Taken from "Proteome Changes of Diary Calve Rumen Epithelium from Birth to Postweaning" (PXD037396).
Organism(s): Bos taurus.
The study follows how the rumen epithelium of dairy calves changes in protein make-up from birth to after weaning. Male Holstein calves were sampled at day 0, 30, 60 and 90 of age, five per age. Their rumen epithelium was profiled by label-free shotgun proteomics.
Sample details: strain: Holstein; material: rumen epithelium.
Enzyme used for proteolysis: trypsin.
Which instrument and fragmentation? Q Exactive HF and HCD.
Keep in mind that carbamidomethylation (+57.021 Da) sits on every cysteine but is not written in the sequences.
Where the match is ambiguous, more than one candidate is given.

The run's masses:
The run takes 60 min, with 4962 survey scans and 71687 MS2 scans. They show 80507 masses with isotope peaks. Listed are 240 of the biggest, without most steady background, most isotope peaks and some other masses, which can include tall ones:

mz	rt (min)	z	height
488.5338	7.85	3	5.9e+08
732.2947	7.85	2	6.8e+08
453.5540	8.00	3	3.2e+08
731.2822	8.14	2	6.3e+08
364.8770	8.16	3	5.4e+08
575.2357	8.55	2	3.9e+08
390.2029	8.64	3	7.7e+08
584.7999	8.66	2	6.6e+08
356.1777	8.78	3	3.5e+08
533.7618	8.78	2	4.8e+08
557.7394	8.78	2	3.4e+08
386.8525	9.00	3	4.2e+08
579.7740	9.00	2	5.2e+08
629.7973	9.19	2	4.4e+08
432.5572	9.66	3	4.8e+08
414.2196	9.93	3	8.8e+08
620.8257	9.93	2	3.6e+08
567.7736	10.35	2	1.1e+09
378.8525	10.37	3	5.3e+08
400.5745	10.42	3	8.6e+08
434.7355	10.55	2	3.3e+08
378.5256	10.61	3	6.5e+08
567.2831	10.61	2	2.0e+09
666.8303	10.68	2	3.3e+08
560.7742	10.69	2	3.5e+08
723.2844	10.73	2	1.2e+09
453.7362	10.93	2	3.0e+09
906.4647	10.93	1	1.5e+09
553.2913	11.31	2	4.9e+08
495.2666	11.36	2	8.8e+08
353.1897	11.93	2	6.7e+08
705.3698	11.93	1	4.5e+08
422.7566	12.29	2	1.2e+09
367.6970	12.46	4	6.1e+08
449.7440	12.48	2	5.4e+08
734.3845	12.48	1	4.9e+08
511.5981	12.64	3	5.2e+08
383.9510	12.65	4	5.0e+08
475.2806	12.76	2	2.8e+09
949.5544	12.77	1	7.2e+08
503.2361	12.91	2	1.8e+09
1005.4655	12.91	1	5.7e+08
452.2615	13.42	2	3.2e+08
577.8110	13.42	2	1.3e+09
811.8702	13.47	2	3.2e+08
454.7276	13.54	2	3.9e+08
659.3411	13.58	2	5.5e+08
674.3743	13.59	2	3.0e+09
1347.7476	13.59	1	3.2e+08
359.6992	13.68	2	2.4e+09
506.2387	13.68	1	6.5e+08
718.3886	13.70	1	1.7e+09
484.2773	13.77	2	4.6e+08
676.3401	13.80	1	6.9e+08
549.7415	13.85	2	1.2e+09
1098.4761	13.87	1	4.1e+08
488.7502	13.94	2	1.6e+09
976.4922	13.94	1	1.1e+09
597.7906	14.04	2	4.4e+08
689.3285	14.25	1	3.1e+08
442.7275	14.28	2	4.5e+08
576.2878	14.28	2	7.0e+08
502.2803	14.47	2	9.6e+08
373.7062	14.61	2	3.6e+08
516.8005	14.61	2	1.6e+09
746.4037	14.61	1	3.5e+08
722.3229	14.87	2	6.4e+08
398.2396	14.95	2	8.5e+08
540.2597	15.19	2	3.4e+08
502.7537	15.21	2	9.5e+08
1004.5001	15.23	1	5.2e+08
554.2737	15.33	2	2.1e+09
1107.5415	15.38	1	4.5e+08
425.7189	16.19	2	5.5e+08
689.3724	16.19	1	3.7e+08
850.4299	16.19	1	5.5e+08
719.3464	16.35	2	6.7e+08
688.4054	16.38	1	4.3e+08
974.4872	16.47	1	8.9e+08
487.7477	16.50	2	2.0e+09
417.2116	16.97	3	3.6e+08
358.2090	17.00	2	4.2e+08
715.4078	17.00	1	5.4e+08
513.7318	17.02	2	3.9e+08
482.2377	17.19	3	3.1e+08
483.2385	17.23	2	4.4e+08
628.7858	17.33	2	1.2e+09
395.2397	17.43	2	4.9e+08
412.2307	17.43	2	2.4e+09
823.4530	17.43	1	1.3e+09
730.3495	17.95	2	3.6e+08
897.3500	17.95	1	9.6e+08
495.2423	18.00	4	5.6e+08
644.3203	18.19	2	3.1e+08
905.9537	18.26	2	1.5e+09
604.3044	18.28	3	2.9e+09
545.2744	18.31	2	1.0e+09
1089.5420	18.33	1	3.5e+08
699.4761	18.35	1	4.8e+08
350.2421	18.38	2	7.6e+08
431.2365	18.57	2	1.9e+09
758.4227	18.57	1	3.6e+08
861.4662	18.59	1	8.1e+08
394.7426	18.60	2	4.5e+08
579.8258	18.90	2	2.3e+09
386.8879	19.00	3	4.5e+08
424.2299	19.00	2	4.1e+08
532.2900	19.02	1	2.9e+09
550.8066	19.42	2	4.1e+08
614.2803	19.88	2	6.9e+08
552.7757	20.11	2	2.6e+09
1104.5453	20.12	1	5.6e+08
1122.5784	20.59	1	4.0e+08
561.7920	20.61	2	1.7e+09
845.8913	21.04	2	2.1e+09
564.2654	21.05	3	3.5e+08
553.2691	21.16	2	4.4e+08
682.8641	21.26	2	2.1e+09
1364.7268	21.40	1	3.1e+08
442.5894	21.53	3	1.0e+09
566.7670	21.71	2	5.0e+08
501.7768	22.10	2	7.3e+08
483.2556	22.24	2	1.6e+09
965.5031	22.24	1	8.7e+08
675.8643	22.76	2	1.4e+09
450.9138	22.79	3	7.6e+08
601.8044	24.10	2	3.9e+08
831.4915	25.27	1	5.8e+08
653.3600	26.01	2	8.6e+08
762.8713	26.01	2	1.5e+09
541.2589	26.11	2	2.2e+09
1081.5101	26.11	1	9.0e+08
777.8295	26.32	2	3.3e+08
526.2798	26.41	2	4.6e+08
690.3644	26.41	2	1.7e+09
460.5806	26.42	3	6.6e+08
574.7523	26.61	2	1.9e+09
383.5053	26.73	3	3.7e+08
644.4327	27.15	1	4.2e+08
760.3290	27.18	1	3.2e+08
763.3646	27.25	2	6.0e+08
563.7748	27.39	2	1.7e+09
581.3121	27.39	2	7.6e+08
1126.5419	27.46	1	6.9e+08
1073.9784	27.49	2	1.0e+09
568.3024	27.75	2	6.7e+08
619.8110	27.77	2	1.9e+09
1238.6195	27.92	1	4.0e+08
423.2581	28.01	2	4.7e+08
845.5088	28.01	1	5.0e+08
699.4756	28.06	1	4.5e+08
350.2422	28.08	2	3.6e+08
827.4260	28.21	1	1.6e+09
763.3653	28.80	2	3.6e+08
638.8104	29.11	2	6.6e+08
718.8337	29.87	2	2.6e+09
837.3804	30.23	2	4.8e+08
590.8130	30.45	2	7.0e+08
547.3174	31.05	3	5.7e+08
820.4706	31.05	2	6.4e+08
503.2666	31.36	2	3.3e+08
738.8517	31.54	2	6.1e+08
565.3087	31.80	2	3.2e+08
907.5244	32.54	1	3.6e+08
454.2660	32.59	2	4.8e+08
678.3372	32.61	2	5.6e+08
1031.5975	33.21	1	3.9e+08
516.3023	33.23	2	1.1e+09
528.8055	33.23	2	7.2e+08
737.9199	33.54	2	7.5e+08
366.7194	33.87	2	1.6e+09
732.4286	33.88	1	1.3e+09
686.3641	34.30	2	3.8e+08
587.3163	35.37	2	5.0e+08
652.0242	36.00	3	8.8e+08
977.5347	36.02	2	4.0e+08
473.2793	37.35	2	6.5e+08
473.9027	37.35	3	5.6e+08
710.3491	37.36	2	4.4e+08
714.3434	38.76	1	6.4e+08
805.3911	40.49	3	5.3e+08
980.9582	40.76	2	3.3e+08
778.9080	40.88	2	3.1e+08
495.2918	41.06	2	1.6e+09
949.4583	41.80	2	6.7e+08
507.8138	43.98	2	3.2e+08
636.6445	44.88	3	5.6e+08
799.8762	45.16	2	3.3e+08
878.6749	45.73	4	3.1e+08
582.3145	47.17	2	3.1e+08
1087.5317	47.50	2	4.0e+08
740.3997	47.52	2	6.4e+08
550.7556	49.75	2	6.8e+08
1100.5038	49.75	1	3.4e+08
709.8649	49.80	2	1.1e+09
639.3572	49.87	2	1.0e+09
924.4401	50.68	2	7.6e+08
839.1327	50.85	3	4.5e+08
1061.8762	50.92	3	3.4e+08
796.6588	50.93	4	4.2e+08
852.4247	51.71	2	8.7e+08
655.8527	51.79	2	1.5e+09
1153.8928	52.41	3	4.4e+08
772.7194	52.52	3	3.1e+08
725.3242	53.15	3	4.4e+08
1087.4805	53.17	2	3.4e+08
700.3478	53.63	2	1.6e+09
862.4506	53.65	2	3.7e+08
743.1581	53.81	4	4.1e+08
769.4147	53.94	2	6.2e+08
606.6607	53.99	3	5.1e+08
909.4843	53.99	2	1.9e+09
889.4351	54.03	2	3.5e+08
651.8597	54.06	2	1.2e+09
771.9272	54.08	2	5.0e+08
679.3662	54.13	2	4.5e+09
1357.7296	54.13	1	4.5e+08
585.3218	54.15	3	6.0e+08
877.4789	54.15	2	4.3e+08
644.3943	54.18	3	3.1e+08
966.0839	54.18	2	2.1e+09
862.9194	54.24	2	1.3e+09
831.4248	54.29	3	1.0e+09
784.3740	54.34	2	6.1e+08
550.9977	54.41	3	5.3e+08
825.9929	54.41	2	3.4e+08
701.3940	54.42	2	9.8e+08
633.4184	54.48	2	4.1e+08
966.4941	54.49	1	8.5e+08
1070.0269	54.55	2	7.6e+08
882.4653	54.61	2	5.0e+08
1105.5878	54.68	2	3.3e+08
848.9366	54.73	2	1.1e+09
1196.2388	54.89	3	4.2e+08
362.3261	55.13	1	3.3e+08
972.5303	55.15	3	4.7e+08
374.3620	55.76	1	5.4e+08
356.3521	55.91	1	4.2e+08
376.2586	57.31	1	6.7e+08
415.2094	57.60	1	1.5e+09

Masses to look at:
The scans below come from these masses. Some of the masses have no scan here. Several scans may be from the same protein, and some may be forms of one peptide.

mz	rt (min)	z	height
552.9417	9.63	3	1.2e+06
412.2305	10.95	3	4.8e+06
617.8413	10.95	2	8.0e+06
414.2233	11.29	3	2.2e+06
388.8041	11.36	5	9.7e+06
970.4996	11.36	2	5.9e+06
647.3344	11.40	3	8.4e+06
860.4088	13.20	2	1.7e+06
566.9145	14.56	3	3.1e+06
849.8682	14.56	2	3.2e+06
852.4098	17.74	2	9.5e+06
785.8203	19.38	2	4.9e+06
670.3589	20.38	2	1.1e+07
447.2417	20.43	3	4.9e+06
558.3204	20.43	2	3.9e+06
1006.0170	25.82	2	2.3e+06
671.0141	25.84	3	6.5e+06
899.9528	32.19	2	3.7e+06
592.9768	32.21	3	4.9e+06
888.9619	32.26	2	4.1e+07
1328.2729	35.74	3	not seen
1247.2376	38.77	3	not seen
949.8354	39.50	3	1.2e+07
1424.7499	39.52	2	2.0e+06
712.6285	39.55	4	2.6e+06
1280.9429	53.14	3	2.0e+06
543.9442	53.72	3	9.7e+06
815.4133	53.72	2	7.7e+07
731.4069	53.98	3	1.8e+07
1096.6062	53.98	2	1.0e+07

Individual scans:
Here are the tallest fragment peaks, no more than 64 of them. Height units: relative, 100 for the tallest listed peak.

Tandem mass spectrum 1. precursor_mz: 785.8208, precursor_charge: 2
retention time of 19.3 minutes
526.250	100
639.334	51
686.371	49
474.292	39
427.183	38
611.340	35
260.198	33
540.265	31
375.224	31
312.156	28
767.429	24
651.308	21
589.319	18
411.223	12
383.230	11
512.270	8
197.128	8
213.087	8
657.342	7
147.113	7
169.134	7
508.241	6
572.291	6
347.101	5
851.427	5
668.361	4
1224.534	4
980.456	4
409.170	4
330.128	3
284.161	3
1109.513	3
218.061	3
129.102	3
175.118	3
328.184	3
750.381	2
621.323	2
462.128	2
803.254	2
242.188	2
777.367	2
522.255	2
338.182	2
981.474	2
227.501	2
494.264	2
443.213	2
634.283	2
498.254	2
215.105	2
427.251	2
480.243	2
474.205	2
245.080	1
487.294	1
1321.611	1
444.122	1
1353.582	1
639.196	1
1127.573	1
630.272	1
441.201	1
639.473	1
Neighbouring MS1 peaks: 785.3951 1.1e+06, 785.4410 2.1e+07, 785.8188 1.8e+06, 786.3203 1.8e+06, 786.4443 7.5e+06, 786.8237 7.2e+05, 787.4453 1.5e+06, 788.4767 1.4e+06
Peptide matches:
1. CGEDEETVPSEYR	probable, 90%
Source protein: Calpastatin (Q9XSX1)
What each peak is: 651.308 y5, 347.101 b3, 851.427 y7, 1224.534 y10, 980.456 y8, 1109.513 y9, 218.061 b2, 175.118 y1, 750.381 y6, 462.128 b4, 803.254 b7-H2O, 338.182 y2, 634.283 y5-NH3, 444.122 b4-H2O, 1353.582 y11

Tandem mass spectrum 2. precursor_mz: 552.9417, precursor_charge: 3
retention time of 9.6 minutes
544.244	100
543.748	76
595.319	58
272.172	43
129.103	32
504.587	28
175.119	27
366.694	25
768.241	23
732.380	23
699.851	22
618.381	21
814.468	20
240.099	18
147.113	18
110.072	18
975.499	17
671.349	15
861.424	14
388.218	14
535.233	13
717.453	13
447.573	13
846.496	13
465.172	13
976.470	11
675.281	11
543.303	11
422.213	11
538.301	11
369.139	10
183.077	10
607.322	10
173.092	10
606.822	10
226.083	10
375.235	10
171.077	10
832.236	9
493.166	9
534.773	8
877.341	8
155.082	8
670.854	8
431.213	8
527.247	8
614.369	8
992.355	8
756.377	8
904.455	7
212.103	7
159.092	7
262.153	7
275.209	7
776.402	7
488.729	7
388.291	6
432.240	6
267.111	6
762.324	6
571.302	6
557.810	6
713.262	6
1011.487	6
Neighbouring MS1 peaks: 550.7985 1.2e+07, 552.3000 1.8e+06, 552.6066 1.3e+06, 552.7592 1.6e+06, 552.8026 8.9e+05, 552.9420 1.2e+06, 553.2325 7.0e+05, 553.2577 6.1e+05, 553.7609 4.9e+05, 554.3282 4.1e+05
Peptide matches:
1. EADPEDGKPVEDKVK picked at isotope +1	favoured, 75%
Source protein: Calpastatin (Q9XSX1), if the peptide is right
What each peak is: 129.103 y1-H2O, 814.468 y7, 147.113 y1, 447.573 y12+++, 183.077 b2-H2O, 173.092 a2, 670.854 y12++, 557.810 y10++

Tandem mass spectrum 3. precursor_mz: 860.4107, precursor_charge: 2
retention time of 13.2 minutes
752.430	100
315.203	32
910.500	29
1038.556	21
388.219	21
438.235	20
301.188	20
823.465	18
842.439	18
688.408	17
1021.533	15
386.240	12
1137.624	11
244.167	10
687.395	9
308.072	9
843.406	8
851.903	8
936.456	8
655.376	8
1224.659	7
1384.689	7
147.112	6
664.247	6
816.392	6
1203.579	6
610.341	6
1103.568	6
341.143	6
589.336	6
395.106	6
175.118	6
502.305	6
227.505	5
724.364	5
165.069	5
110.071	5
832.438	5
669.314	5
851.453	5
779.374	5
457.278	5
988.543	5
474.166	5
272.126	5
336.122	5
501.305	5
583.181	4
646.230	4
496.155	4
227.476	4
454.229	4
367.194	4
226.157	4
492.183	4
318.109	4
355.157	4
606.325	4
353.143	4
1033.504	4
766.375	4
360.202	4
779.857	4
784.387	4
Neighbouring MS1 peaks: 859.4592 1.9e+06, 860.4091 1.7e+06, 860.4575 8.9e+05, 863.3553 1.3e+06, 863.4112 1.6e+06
Peptide matches:
1. TSM(ox)CSVQSAPPTAAPAK	secure, 99%
Source protein: Calpastatin (Q9XSX1)
What each peak is: 752.430 y8, 315.203 y3, 910.500 y10, 1038.556 y11, 438.235 internal PPTAA, 823.465 y9, 1021.533 y11-NH3, 386.240 y4, 1137.624 y12, 308.072 internal M(ox)C, 655.376 y7, 1224.659 y13, 1384.689 y14, 147.112 y1, 664.247 b6-H2O, 395.106 internal SM(ox)C, 457.278 y5, 272.126 b3-CH4SO, 336.122 b3, 583.181 b5, 496.155 b4, 318.109 b3-H2O

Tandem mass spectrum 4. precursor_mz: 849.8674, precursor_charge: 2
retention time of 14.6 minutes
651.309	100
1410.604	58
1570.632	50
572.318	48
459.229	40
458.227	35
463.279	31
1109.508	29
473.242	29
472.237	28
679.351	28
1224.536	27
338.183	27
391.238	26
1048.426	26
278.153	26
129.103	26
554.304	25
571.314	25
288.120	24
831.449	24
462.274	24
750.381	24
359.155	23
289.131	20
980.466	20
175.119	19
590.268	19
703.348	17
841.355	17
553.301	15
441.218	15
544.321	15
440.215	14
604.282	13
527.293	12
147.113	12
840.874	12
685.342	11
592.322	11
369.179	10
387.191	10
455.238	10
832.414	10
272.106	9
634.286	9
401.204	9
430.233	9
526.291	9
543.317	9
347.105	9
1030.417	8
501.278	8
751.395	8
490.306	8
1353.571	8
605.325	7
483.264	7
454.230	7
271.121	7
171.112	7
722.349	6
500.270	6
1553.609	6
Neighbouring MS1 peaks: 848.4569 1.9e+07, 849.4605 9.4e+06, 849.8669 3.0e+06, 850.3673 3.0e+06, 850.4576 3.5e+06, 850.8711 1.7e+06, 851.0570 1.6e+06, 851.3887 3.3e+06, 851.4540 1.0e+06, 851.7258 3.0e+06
Relative to scan 1, the neutral mass is about 128.09 Da heavier. Recurring here: that scan's y1, y2, y5, y6, y8, y9, y10 and y11.
Peptide matches:
1. KCGEDEETVPSEYR	secure, 99%
Source protein: Calpastatin (Q9XSX1)
What each peak is: 651.309 y5, 1410.604 y12, 1570.632 y13, 1109.508 y9, 1224.536 y10, 338.183 y2, 1048.426 b9, 750.381 y6, 289.131 b2, 980.466 y8, 175.119 y1, 841.355 precursor-NH3++, 272.106 b2-NH3, 634.286 y5-NH3, 347.105 internal CGE, 1030.417 b9-H2O, 1353.571 y11, 271.121 b2-H2O, 1553.609 y13-NH3

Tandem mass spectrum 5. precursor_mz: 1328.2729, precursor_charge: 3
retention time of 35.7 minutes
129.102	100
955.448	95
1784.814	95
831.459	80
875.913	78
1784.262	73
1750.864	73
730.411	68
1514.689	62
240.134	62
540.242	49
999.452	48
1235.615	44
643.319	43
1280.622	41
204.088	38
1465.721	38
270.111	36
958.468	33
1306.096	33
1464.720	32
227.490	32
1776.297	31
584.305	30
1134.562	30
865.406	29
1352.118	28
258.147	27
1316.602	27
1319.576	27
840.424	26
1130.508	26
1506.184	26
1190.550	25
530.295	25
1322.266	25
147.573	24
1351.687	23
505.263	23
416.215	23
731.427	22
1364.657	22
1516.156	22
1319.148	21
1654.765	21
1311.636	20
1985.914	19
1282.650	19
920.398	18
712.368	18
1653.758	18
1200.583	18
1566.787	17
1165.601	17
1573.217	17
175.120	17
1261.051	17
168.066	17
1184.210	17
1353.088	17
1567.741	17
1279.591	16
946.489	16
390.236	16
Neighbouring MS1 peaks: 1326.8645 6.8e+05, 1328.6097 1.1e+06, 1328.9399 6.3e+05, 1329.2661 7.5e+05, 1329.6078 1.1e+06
Peptide matches:
1. ASEKPAGAQDPIDALSGDFDSCPSTTETSTDTPKDKDK	secure, 99%
Source protein: Calpastatin (Q9XSX1)
What each peak is: 129.102 y1-H2O, 955.448 b10, 831.459 y7, 875.913 y16++, 1750.864 y16, 730.411 y6, 1514.689 y28++, 240.134 internal EK-H2O, 540.242 internal PAGAQD, 999.452 y18++, 1235.615 y11, 1280.622 b13, 1465.721 y13, 270.111 b3-H2O, 1464.720 b15, 584.305 b6, 1134.562 y10, 1352.118 y25++, 258.147 internal EK, 1316.602 y24++, 840.424 b9, 1130.508 y20++, 1506.184 y28-NH3++, 1322.266 precursor-H2O+++, 505.263 y4, 416.215 b4, 1364.657 y12, 1654.765 y15 13C, 1985.914 b20, 712.368 b8, 1653.758 y15, 1165.601 b12, 946.489 y8, 390.236 y3

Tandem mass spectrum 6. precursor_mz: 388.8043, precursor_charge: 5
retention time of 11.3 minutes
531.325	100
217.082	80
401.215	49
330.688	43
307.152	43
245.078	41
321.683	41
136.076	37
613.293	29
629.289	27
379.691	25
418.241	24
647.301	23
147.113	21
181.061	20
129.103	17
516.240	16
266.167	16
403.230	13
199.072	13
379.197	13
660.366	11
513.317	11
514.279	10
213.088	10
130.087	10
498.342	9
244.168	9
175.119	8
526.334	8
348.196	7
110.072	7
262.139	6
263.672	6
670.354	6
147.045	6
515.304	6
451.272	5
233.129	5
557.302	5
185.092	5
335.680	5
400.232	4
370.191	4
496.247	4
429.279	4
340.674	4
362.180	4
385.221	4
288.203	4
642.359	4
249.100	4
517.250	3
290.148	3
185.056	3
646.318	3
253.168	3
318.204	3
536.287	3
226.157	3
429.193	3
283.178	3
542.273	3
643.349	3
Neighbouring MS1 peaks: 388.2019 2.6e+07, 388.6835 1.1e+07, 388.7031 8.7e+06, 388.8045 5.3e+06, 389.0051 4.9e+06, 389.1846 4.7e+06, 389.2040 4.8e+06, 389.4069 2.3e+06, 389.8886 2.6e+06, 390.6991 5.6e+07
Peptide matches:
1. YQHLLDDNKEGTPGKPK	probable, 90%
Source protein: Calpastatin (Q9XSX1)
What each peak is: 136.076 Y immonium, 147.113 y1, 129.103 y1-H2O, 514.279 a4, 130.087 y1-NH3, 244.168 y2, 526.334 y5, 110.072 H immonium, 263.672 y5++, 429.279 y4, 226.157 y2-H2O, 429.193 b3, 542.273 b4

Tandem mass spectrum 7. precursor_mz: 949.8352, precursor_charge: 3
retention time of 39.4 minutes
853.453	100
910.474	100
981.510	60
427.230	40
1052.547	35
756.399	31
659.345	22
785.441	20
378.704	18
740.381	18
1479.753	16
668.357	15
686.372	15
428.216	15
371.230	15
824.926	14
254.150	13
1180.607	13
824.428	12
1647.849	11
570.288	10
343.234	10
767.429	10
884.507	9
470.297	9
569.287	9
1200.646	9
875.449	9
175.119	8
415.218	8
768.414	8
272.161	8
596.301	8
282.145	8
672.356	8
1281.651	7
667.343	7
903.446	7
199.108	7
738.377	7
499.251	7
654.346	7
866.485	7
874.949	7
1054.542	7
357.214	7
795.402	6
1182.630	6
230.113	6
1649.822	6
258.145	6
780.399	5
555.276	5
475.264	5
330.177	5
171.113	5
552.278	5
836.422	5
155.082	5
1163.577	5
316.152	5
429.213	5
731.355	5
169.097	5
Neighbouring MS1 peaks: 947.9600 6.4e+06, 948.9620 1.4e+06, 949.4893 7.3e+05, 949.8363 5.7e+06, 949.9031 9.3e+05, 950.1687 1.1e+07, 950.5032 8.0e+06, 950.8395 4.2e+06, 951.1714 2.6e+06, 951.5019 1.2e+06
Peptide matches:
1. LSAVVSEVVSQTPAPTTQAAGPPPSTAQR	secure, 99%
Source protein: Calpastatin (Q9XSX1)
What each peak is: 853.453 y8, 910.474 y9, 981.510 y10, 427.230 y8++, 1052.547 y11, 756.399 y7, 659.345 y6, 785.441 b8, 378.704 y7++, 740.381 y15++, 1479.753 y15, 668.357 b7-H2O, 686.372 b7, 428.216 internal PTTQ, 371.230 b4, 824.926 y17++ 13C, 254.150 b3-H2O, 1180.607 y12, 824.428 y17++, 1647.849 y17, 570.288 internal PTTQAA, 343.234 a4, 767.429 b8-H2O, 884.507 b9, 470.297 b5, 1200.646 b12, 875.449 y18++ 13C, 175.119 y1, 415.218 internal VVSE, 272.161 b3, 596.301 internal PAPTTQ, 282.145 internal PPS, 1281.651 y13, 199.108 internal TP, 499.251 internal PTTQA, 874.949 y18++, 357.214 internal SAVV, 1182.630 b12-H2O, 230.113 internal QT, 258.145 internal SAV, 475.264 y4, 330.177 y6++, 171.113 internal AV, 836.422 y8-NH3, 155.082 internal GP, 1163.577 y12-NH3, 316.152 internal VSE, 169.097 internal PA

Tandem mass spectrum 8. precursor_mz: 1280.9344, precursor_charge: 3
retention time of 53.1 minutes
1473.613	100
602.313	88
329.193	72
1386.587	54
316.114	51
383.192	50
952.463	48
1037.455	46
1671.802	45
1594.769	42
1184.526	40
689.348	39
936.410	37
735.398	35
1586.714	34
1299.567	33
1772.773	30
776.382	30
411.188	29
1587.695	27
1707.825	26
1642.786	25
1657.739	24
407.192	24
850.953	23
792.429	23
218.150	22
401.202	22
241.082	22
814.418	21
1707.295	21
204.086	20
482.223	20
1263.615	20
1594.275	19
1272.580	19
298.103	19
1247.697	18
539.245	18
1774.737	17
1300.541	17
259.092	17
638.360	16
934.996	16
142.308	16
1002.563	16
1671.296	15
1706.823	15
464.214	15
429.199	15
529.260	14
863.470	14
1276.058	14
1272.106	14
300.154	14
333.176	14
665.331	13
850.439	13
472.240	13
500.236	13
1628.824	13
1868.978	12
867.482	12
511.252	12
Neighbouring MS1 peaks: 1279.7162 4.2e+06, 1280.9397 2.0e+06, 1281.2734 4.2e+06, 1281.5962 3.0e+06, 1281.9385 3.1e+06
Peptide matches:
1. EEGIAGPPPDSLKPLGPNDAIDALSSDFTCSSPTADAK	probable, 90%
Source protein: Calpastatin (Q9XSX1)
What each peak is: 1473.613 y14, 602.313 y6, 1386.587 y13, 316.114 b3, 1037.455 y10, 1671.802 y33++ 13C, 1594.769 y31++ 13C, 1184.526 y11, 689.348 y7, 936.410 y9, 1586.714 y15, 1299.567 y12, 1772.773 y17, 776.382 y8, 411.188 b4-H2O, 1642.786 y32++, 1657.739 y16, 407.192 internal PPPD, 218.150 y2, 401.202 a4, 241.082 b2-H2O, 482.223 b5-H2O, 1594.275 y31++, 298.103 b3-H2O, 539.245 b6-H2O, 259.092 b2, 1671.296 y33++, 1706.823 y34++, 429.199 b4, 300.154 internal EGI, 333.176 y3, 472.240 a5, 500.236 b5, 511.252 internal PNDAI

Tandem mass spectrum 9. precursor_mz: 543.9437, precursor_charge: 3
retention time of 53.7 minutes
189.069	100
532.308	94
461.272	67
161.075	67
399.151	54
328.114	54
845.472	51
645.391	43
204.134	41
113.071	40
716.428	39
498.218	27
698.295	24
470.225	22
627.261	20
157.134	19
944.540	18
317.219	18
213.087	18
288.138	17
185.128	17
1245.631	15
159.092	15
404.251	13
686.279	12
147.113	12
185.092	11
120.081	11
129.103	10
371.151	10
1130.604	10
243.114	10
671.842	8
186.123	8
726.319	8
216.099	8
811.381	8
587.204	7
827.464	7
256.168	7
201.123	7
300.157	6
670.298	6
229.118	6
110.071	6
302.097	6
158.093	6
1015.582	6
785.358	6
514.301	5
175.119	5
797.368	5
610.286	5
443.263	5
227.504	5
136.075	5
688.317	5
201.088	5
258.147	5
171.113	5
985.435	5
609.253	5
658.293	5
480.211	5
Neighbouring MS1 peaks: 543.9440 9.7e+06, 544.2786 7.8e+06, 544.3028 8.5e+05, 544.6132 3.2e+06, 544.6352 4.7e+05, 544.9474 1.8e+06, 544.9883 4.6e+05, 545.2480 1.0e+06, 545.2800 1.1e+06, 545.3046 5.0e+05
Peptide matches:
1. GMVPDDAVEALAGSLGK	secure, 99%
Source protein: Calpastatin (Q9XSX1)
What each peak is: 189.069 b2, 532.308 y6, 461.272 y5, 161.075 a2, 399.151 internal PDDA, 328.114 internal PDD, 845.472 y9, 645.391 y7, 204.134 y2, 716.428 y8, 498.218 internal PDDAV, 627.261 internal PDDAVE, 157.134 internal AL-CO, 944.540 y10, 317.219 y3, 213.087 internal PD, 288.138 b3, 185.128 internal AL, 1245.631 y13, 404.251 y4, 686.279 b7, 147.113 y1, 185.092 internal PD-CO, 129.103 y1-H2O, 1130.604 y12, 671.842 y14++, 186.123 y2-H2O, 216.099 internal AGS, 827.464 y9-H2O, 256.168 internal ALA, 201.123 internal SL, 300.157 internal AVE, 229.118 internal VE, 302.097 internal DDA, 1015.582 y11, 785.358 b8, 514.301 y6-H2O, 443.263 y5-H2O, 201.088 internal EA, 258.147 y6-NH3++, 171.113 internal AV, 985.435 b10

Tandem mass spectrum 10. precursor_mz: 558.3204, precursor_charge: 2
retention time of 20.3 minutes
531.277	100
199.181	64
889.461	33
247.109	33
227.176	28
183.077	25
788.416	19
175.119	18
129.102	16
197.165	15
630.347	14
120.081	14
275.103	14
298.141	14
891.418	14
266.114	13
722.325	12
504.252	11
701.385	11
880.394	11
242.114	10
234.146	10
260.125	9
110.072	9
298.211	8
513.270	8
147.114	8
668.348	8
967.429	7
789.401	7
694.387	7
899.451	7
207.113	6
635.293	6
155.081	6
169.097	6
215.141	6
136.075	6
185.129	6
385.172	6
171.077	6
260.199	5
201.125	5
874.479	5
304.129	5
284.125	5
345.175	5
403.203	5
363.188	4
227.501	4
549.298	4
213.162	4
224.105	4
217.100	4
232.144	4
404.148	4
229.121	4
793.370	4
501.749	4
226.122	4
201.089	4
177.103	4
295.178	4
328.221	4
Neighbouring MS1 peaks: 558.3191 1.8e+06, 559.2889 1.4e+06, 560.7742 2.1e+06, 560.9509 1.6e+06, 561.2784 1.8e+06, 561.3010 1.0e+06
Peptide matches:
1. LLTSAVPAESK	secure, 99%
Source protein: Calpastatin (Q9XSX1)
What each peak is: 531.277 y5, 199.181 a2, 889.461 y9, 227.176 b2, 183.077 internal AE-H2O, 788.416 y8, 129.102 y1-H2O, 630.347 y6, 298.141 internal PAE, 701.385 y7, 242.114 internal TSA-H2O, 234.146 y2, 260.125 internal TSA, 513.270 y5-H2O, 147.114 y1, 169.097 internal PA, 215.141 internal LT, 385.172 internal PAES, 345.175 y3-H2O, 363.188 y3, 201.089 internal AE, 328.221 b3

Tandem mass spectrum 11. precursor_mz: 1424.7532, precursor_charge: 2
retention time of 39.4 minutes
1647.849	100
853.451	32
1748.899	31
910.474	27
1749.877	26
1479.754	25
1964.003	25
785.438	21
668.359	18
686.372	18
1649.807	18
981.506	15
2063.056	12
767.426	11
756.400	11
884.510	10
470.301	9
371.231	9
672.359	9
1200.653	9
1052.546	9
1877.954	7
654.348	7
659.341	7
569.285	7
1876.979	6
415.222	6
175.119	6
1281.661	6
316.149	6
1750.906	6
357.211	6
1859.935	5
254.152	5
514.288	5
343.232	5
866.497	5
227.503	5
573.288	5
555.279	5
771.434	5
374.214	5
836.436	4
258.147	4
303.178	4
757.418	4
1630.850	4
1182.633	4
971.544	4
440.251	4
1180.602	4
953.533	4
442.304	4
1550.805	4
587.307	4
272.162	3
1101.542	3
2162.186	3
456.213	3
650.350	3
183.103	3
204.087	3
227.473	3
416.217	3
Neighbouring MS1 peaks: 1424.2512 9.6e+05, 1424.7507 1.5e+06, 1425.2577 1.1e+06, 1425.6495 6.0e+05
Peptide matches:
1. LSAVVSEVVSQTPAPTTQAAGPPPSTAQR picked at isotope +1	secure, 99%
Source protein: Calpastatin (Q9XSX1)
What each peak is: 1647.849 y17, 853.451 y8, 1748.899 y18, 910.474 y9, 1479.754 y15, 1964.003 y20, 785.438 b8, 668.359 b7-H2O, 686.372 b7, 981.506 y10, 2063.056 y21, 767.426 b8-H2O, 756.400 y7, 884.510 b9, 470.301 b5, 371.231 b4, 1200.653 b12, 1052.546 y11, 659.341 y6, 1876.979 y19, 415.222 internal VVSE, 175.119 y1, 1281.661 y13, 316.149 internal VSE, 357.211 internal SAVV, 1859.935 y19-NH3, 254.152 b3-H2O, 343.232 a4, 866.497 b9-H2O, 374.214 y3, 836.436 y8-NH3, 258.147 internal SAV, 303.178 y2, 1630.850 y17-NH3, 1182.633 b12-H2O, 971.544 b10, 1180.602 y12, 953.533 b10-H2O, 442.304 a5, 1550.805 y16, 272.162 b3, 416.217 internal VSQT

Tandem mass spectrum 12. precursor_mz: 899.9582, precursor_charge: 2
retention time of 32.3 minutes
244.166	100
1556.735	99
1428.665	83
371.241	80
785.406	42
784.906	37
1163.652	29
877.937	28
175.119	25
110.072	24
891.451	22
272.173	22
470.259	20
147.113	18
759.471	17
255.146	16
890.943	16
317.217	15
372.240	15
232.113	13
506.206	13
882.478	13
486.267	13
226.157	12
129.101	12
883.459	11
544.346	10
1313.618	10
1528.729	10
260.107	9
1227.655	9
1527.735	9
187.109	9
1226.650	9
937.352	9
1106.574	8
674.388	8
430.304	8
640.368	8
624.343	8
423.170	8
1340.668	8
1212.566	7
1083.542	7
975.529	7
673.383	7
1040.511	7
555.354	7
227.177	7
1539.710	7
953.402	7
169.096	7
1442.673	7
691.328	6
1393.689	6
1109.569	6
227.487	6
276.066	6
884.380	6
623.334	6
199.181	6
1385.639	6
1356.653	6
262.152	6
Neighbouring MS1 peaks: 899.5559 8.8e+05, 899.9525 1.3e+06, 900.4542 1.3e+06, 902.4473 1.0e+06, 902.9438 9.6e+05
Peptide matches: no peptide assigned

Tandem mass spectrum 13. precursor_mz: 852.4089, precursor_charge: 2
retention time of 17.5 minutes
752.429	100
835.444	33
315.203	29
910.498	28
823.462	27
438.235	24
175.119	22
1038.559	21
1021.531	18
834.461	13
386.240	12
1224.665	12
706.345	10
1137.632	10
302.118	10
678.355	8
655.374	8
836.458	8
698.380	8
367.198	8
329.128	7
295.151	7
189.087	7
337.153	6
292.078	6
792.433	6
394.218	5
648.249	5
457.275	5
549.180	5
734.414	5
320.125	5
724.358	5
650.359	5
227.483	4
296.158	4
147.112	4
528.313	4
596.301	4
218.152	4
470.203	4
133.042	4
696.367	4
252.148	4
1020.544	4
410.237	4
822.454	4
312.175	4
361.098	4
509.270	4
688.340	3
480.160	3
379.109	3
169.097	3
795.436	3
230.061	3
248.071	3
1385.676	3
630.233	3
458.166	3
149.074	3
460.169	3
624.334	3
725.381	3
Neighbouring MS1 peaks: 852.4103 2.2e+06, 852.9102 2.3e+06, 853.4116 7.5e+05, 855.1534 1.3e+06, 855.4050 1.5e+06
Compared with scan 3, the neutral mass is about 16.00 Da lighter. The peaks in common include scan 3's y5, y7, y8, y9, y10, y11, y12 and y13. Moved by the same mass: that scan's b3 to 320.125, b4 to 480.160.
Peptide matches:
1. TSMCSVQSAPPTAAPAK	secure, 99%
Source protein: Calpastatin (Q9XSX1)
What each peak is: 752.429 y8, 315.203 y3, 910.498 y10, 823.462 y9, 438.235 internal PPTAA, 1038.559 y11, 1021.531 y11-NH3, 386.240 y4, 1224.665 y13, 1137.632 y12, 302.118 b3-H2O, 655.374 y7, 367.198 internal APPT, 189.087 b2, 292.078 internal MC, 648.249 b6-H2O, 457.275 y5, 549.180 b5-H2O, 734.414 y8-H2O, 320.125 b3, 296.158 internal PPT, 147.112 y1, 218.152 y2, 133.042 C(cam) immonium, 1020.544 y11-H2O, 361.098 internal SMC-H2O, 509.270 internal PTAAPA, 480.160 b4, 379.109 internal SMC, 169.097 internal AP, 230.061 internal CS-H2O, 248.071 internal CS

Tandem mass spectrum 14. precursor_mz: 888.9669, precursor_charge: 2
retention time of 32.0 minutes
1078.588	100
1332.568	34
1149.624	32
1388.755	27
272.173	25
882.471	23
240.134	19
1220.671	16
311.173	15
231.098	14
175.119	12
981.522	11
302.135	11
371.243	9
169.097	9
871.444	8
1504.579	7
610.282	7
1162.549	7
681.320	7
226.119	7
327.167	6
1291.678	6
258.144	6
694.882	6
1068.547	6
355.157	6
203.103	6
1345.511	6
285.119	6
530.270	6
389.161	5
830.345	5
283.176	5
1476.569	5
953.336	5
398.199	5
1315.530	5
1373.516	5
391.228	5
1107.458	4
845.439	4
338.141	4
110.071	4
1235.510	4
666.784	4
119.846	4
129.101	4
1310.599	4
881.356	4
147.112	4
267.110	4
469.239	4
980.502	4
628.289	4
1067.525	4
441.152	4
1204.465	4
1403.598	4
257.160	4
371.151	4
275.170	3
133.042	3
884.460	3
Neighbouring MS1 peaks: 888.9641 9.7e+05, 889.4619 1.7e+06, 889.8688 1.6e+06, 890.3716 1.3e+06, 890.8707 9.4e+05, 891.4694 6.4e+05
Peptide matches:
1. TEASPAAAPVPVAEDVPR	secure, 99%
Source protein: Calpastatin (Q9XSX1)
What each peak is: 1078.588 y10, 1149.624 y11, 1388.755 y14, 272.173 y2, 882.471 y8, 240.134 internal PAA, 1220.671 y12, 311.173 internal PAAA, 231.098 b2, 175.119 y1, 302.135 b3, 371.243 y3, 169.097 internal PA, 610.282 b7-H2O, 681.320 b8-H2O, 327.167 internal ASPA, 694.882 y14++, 203.103 a2, 389.161 b4, 469.239 y4-NH3, 628.289 b7, 371.151 b4-H2O

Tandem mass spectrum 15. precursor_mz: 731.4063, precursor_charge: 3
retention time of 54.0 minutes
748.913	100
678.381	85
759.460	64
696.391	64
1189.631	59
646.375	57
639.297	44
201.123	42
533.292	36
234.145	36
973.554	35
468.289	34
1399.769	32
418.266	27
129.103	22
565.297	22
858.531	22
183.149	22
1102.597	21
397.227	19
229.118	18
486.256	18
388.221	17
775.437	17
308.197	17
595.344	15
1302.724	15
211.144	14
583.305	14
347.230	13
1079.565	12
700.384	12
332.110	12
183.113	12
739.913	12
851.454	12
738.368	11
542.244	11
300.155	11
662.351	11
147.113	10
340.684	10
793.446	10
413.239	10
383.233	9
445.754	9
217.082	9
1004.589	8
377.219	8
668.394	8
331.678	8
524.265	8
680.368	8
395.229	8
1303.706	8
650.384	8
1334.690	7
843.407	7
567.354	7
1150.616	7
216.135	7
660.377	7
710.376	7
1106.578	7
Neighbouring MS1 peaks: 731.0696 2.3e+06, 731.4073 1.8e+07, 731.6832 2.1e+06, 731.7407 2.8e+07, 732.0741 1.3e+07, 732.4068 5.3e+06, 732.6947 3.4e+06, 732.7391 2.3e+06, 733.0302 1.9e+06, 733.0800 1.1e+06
Peptide matches:
1. EVKEPLPPLSEDVLLDALSK	secure, 99%
Source protein: Calpastatin (Q9XSX1)
What each peak is: 748.913 y14++, 678.381 b6-H2O, 759.460 y7, 696.391 b6, 1189.631 y11, 646.375 y6, 639.297 internal PPLSED, 201.123 a2, 533.292 y5, 234.145 y2, 973.554 y9, 1399.769 y13, 418.266 y4, 129.103 y1-H2O, 565.297 b5-H2O, 858.531 y8, 183.149 internal PL-CO, 1102.597 y10, 397.227 b7++, 229.118 b2, 486.256 b4, 388.221 b7-H2O++, 775.437 b7-H2O, 308.197 internal PLP, 1302.724 y12, 211.144 internal PL, 583.305 b5, 347.230 y3, 700.384 y13++, 332.110 internal SED, 739.913 y14-H2O++, 542.244 internal PLSED, 300.155 internal LDA, 147.113 y1, 793.446 b7, 413.239 internal LLDA, 445.754 b8++, 217.082 internal SE, 668.394 a6, 395.229 internal PPLS, 1334.690 b12, 216.135 y2-H2O

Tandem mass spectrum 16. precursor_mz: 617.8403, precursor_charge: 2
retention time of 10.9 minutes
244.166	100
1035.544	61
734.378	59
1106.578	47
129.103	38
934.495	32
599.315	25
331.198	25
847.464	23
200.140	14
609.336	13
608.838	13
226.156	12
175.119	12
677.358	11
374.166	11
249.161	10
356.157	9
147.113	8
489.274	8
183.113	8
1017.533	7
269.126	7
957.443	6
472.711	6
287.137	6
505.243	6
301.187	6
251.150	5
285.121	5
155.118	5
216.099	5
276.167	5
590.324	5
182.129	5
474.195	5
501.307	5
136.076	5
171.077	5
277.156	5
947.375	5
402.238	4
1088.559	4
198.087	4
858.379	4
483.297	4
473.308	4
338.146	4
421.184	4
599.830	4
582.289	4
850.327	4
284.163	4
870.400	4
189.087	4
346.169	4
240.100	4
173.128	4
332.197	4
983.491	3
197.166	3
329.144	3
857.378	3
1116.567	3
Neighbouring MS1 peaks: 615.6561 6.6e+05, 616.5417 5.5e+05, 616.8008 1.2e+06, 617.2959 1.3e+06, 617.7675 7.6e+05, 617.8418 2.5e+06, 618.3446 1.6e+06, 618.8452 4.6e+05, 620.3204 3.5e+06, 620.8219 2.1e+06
Peptide matches:
1. KATSLGSSQLSR	secure, 99%
Source protein: Calpastatin (Q9XSX1)
What each peak is: 1035.544 y10, 734.378 y7, 1106.578 y11, 934.495 y9, 847.464 y8, 200.140 b2, 609.336 precursor-H2O++ 13C, 608.838 precursor-H2O++, 175.119 y1, 677.358 y6, 183.113 b2-NH3, 1017.533 y10-H2O, 301.187 b3, 216.099 internal SQ, 590.324 y5, 182.129 b2-H2O, 501.307 b5, 171.077 internal TS-H2O, 198.087 internal SQ-H2O, 483.297 b5-H2O, 473.308 a5, 284.163 b3-NH3, 189.087 internal TS

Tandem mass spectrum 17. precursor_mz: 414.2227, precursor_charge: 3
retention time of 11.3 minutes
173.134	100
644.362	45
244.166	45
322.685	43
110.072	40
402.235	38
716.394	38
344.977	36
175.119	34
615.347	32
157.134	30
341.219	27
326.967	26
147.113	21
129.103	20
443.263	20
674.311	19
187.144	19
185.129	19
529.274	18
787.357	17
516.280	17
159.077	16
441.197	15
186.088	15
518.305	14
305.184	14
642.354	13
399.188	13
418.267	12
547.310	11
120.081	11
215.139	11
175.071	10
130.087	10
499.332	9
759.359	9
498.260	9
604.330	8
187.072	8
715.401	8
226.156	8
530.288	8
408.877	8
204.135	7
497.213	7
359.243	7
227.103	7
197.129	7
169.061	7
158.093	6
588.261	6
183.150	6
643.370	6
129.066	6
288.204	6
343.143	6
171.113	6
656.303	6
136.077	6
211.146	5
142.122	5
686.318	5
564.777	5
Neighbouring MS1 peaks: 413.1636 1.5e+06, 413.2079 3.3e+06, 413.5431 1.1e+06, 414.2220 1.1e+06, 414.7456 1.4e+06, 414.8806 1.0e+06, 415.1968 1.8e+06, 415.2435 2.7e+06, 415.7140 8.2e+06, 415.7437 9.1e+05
Peptide matches:
1. LGERDDTIPPK	probable, 90%
Source protein: Calpastatin (Q9XSX1)
What each peak is: 244.166 y2, 341.219 y3, 147.113 y1, 129.103 y1-H2O, 787.357 b7, 130.087 y1-NH3, 226.156 y2-H2O, 171.113 b2, 686.318 b6

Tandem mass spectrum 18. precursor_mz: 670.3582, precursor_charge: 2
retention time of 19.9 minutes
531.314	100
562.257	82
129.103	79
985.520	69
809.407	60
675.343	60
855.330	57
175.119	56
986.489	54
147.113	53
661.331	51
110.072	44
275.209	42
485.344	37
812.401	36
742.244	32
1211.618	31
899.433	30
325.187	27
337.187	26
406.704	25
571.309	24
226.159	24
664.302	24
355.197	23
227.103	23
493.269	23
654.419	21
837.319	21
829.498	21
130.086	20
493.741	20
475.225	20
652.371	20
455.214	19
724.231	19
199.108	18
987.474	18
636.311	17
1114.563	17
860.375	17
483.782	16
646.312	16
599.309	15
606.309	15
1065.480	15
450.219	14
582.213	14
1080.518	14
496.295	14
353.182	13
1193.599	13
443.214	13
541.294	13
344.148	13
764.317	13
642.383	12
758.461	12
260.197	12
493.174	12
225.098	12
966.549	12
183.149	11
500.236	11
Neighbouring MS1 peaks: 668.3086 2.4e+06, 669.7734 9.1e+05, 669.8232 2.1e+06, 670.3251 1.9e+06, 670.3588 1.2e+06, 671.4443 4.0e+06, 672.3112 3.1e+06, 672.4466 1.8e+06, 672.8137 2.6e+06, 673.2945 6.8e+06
Peptide matches:
1. KPEPELDPSSIK	secure, 99%
Source protein: Calpastatin (Q9XSX1)
What each peak is: 531.314 y5, 129.103 y1-H2O, 985.520 y9, 809.407 b7, 147.113 y1, 1211.618 y11, 337.187 b3-H2O, 226.159 b2, 355.197 b3, 493.269 y9++, 130.086 y1-NH3, 455.214 internal PELD, 1114.563 y10, 606.309 y11++, 1080.518 b10, 1193.599 b11, 260.197 y2

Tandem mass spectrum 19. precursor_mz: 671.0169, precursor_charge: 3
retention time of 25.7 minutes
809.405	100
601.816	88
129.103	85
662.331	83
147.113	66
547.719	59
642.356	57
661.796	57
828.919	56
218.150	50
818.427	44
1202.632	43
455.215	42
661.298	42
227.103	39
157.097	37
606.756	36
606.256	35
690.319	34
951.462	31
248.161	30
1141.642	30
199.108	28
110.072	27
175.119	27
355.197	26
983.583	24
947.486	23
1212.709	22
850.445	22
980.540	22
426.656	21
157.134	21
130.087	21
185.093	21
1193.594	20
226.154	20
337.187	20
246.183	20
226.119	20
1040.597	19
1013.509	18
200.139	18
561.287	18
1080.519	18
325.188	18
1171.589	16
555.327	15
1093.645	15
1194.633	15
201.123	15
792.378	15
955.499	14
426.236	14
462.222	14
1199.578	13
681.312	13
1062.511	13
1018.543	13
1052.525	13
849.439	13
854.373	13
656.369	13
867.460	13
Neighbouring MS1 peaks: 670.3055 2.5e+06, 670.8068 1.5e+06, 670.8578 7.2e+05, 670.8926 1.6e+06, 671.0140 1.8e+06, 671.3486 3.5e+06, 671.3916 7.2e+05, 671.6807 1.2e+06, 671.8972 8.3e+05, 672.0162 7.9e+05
Compared with scan 18, this peptide measures about 671.33 Da heavier. Shared peaks include that scan's b2, b3, b7, b10, b11 and y1. Shifted by that mass, divided by the ion's charge: scan 18's y5 to 1202.632 (y11 here), y9++ to 828.919 (y15++ here).
Peptide matches:
1. KPEPELDPSSIKEVDEAK	secure, 99%
Source protein: Calpastatin (Q9XSX1)
What each peak is: 809.405 b7, 601.816 y11++, 129.103 y1-H2O, 147.113 y1, 828.919 y15++, 218.150 y2, 818.427 y7, 1202.632 y11, 455.215 internal PELD, 690.319 y6, 355.197 b3, 130.087 y1-NH3, 1193.594 b11, 226.154 b2, 337.187 b3-H2O, 200.139 y2-H2O, 561.287 y5, 1080.519 b10, 201.123 y2-NH3, 792.378 b7-NH3, 462.222 y4, 681.312 internal PEPELD, 1062.511 b10-H2O, 1018.543 y9, 1052.525 a10

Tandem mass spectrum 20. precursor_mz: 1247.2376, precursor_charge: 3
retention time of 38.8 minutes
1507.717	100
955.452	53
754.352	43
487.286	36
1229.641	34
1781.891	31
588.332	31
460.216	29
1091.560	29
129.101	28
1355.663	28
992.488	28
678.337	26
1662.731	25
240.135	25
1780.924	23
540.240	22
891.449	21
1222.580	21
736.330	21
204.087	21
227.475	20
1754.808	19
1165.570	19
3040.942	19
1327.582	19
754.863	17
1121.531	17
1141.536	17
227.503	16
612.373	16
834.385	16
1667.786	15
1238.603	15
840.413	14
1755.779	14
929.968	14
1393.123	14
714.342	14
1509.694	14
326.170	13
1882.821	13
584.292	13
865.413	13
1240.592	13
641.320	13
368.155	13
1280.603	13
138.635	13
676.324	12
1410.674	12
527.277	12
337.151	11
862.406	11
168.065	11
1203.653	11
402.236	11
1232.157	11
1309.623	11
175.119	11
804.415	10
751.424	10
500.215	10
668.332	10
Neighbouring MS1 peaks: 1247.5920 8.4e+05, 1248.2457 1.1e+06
Against scan 5, this peptide measures about 243.11 Da lighter. Shared peaks include that scan's b9, b10 and b13. Shifted by that mass, divided by the ion's charge: that scan's y10 to 891.449 (y8 here), y11 to 992.488 (y9 here), y12 to 1121.531 (y10 here), y15 to 1410.674 (y13 here), y16++ to 754.352 (y14++ here).
Peptide matches:
1. ASEKPAGAQDPIDALSGDFDSCPSTTETSTDTPKDK	secure, 99%
Source protein: Calpastatin (Q9XSX1)
What each peak is: 1507.717 y14, 955.452 b10, 754.352 y14++, 487.286 y4, 588.332 y5, 129.101 y1-H2O, 992.488 y9, 1662.731 y32++, 540.240 internal PAGAQD, 891.449 y8, 1222.580 y11, 1754.808 y16, 1165.570 b12, 1121.531 y10, 834.385 y15++, 840.413 b9, 1393.123 y26++, 326.170 internal DPI, 641.320 b7, 1280.603 b13, 676.324 b14++, 1410.674 y13, 862.406 b18++, 804.415 y7

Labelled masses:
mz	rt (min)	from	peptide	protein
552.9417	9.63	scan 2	EADPEDGKPVEDKVK picked at isotope +1 (uncertain)	Calpastatin (Q9XSX1), if the peptide is right
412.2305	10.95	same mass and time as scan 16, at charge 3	KATSLGSSQLSR	Calpastatin (Q9XSX1)
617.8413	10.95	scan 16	KATSLGSSQLSR	Calpastatin (Q9XSX1)
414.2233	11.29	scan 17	LGERDDTIPPK	Calpastatin (Q9XSX1)
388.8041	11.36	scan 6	YQHLLDDNKEGTPGKPK	Calpastatin (Q9XSX1)
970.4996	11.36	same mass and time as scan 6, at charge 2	YQHLLDDNKEGTPGKPK	Calpastatin (Q9XSX1)
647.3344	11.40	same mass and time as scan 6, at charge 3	YQHLLDDNKEGTPGKPK	Calpastatin (Q9XSX1)
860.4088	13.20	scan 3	TSM(ox)CSVQSAPPTAAPAK	Calpastatin (Q9XSX1)
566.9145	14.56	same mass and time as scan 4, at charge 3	KCGEDEETVPSEYR	Calpastatin (Q9XSX1)
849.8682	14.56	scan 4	KCGEDEETVPSEYR	Calpastatin (Q9XSX1)
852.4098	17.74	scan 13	TSMCSVQSAPPTAAPAK	Calpastatin (Q9XSX1)
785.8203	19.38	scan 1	CGEDEETVPSEYR	Calpastatin (Q9XSX1)
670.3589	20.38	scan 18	KPEPELDPSSIK	Calpastatin (Q9XSX1)
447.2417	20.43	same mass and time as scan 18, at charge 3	KPEPELDPSSIK	Calpastatin (Q9XSX1)
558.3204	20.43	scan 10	LLTSAVPAESK	Calpastatin (Q9XSX1)
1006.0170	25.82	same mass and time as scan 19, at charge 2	KPEPELDPSSIKEVDEAK	Calpastatin (Q9XSX1)
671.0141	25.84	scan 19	KPEPELDPSSIKEVDEAK	Calpastatin (Q9XSX1)
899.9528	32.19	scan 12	not assigned	-
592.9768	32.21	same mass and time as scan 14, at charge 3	TEASPAAAPVPVAEDVPR	Calpastatin (Q9XSX1)
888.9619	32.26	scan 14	TEASPAAAPVPVAEDVPR	Calpastatin (Q9XSX1)
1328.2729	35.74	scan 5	ASEKPAGAQDPIDALSGDFDSCPSTTETSTDTPKDKDK	Calpastatin (Q9XSX1)
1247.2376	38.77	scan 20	ASEKPAGAQDPIDALSGDFDSCPSTTETSTDTPKDK	Calpastatin (Q9XSX1)
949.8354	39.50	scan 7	LSAVVSEVVSQTPAPTTQAAGPPPSTAQR	Calpastatin (Q9XSX1)
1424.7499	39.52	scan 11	LSAVVSEVVSQTPAPTTQAAGPPPSTAQR picked at isotope +1	Calpastatin (Q9XSX1)
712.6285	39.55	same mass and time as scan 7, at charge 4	LSAVVSEVVSQTPAPTTQAAGPPPSTAQR	Calpastatin (Q9XSX1)
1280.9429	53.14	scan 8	EEGIAGPPPDSLKPLGPNDAIDALSSDFTCSSPTADAK	Calpastatin (Q9XSX1)
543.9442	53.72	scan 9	GMVPDDAVEALAGSLGK	Calpastatin (Q9XSX1)
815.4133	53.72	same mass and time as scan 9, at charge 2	GMVPDDAVEALAGSLGK	Calpastatin (Q9XSX1)
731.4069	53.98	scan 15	EVKEPLPPLSEDVLLDALSK	Calpastatin (Q9XSX1)
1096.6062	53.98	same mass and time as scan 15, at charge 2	EVKEPLPPLSEDVLLDALSK	Calpastatin (Q9XSX1)

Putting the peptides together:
- Scans 1, 3, 4, 5, 6, 7, 8, 9, 10, 11, 13, 14, 15, 16, 17, 18, 19 and 20: 16 peptides of Calpastatin (Q9XSX1). These scans cover residues 33-44, 203-213, 282-319, 373-390, 398-411, 463-514, 569-588, 606-634, 679-706 and 713-750 of its 786 residues. Scan 2 may belong here too.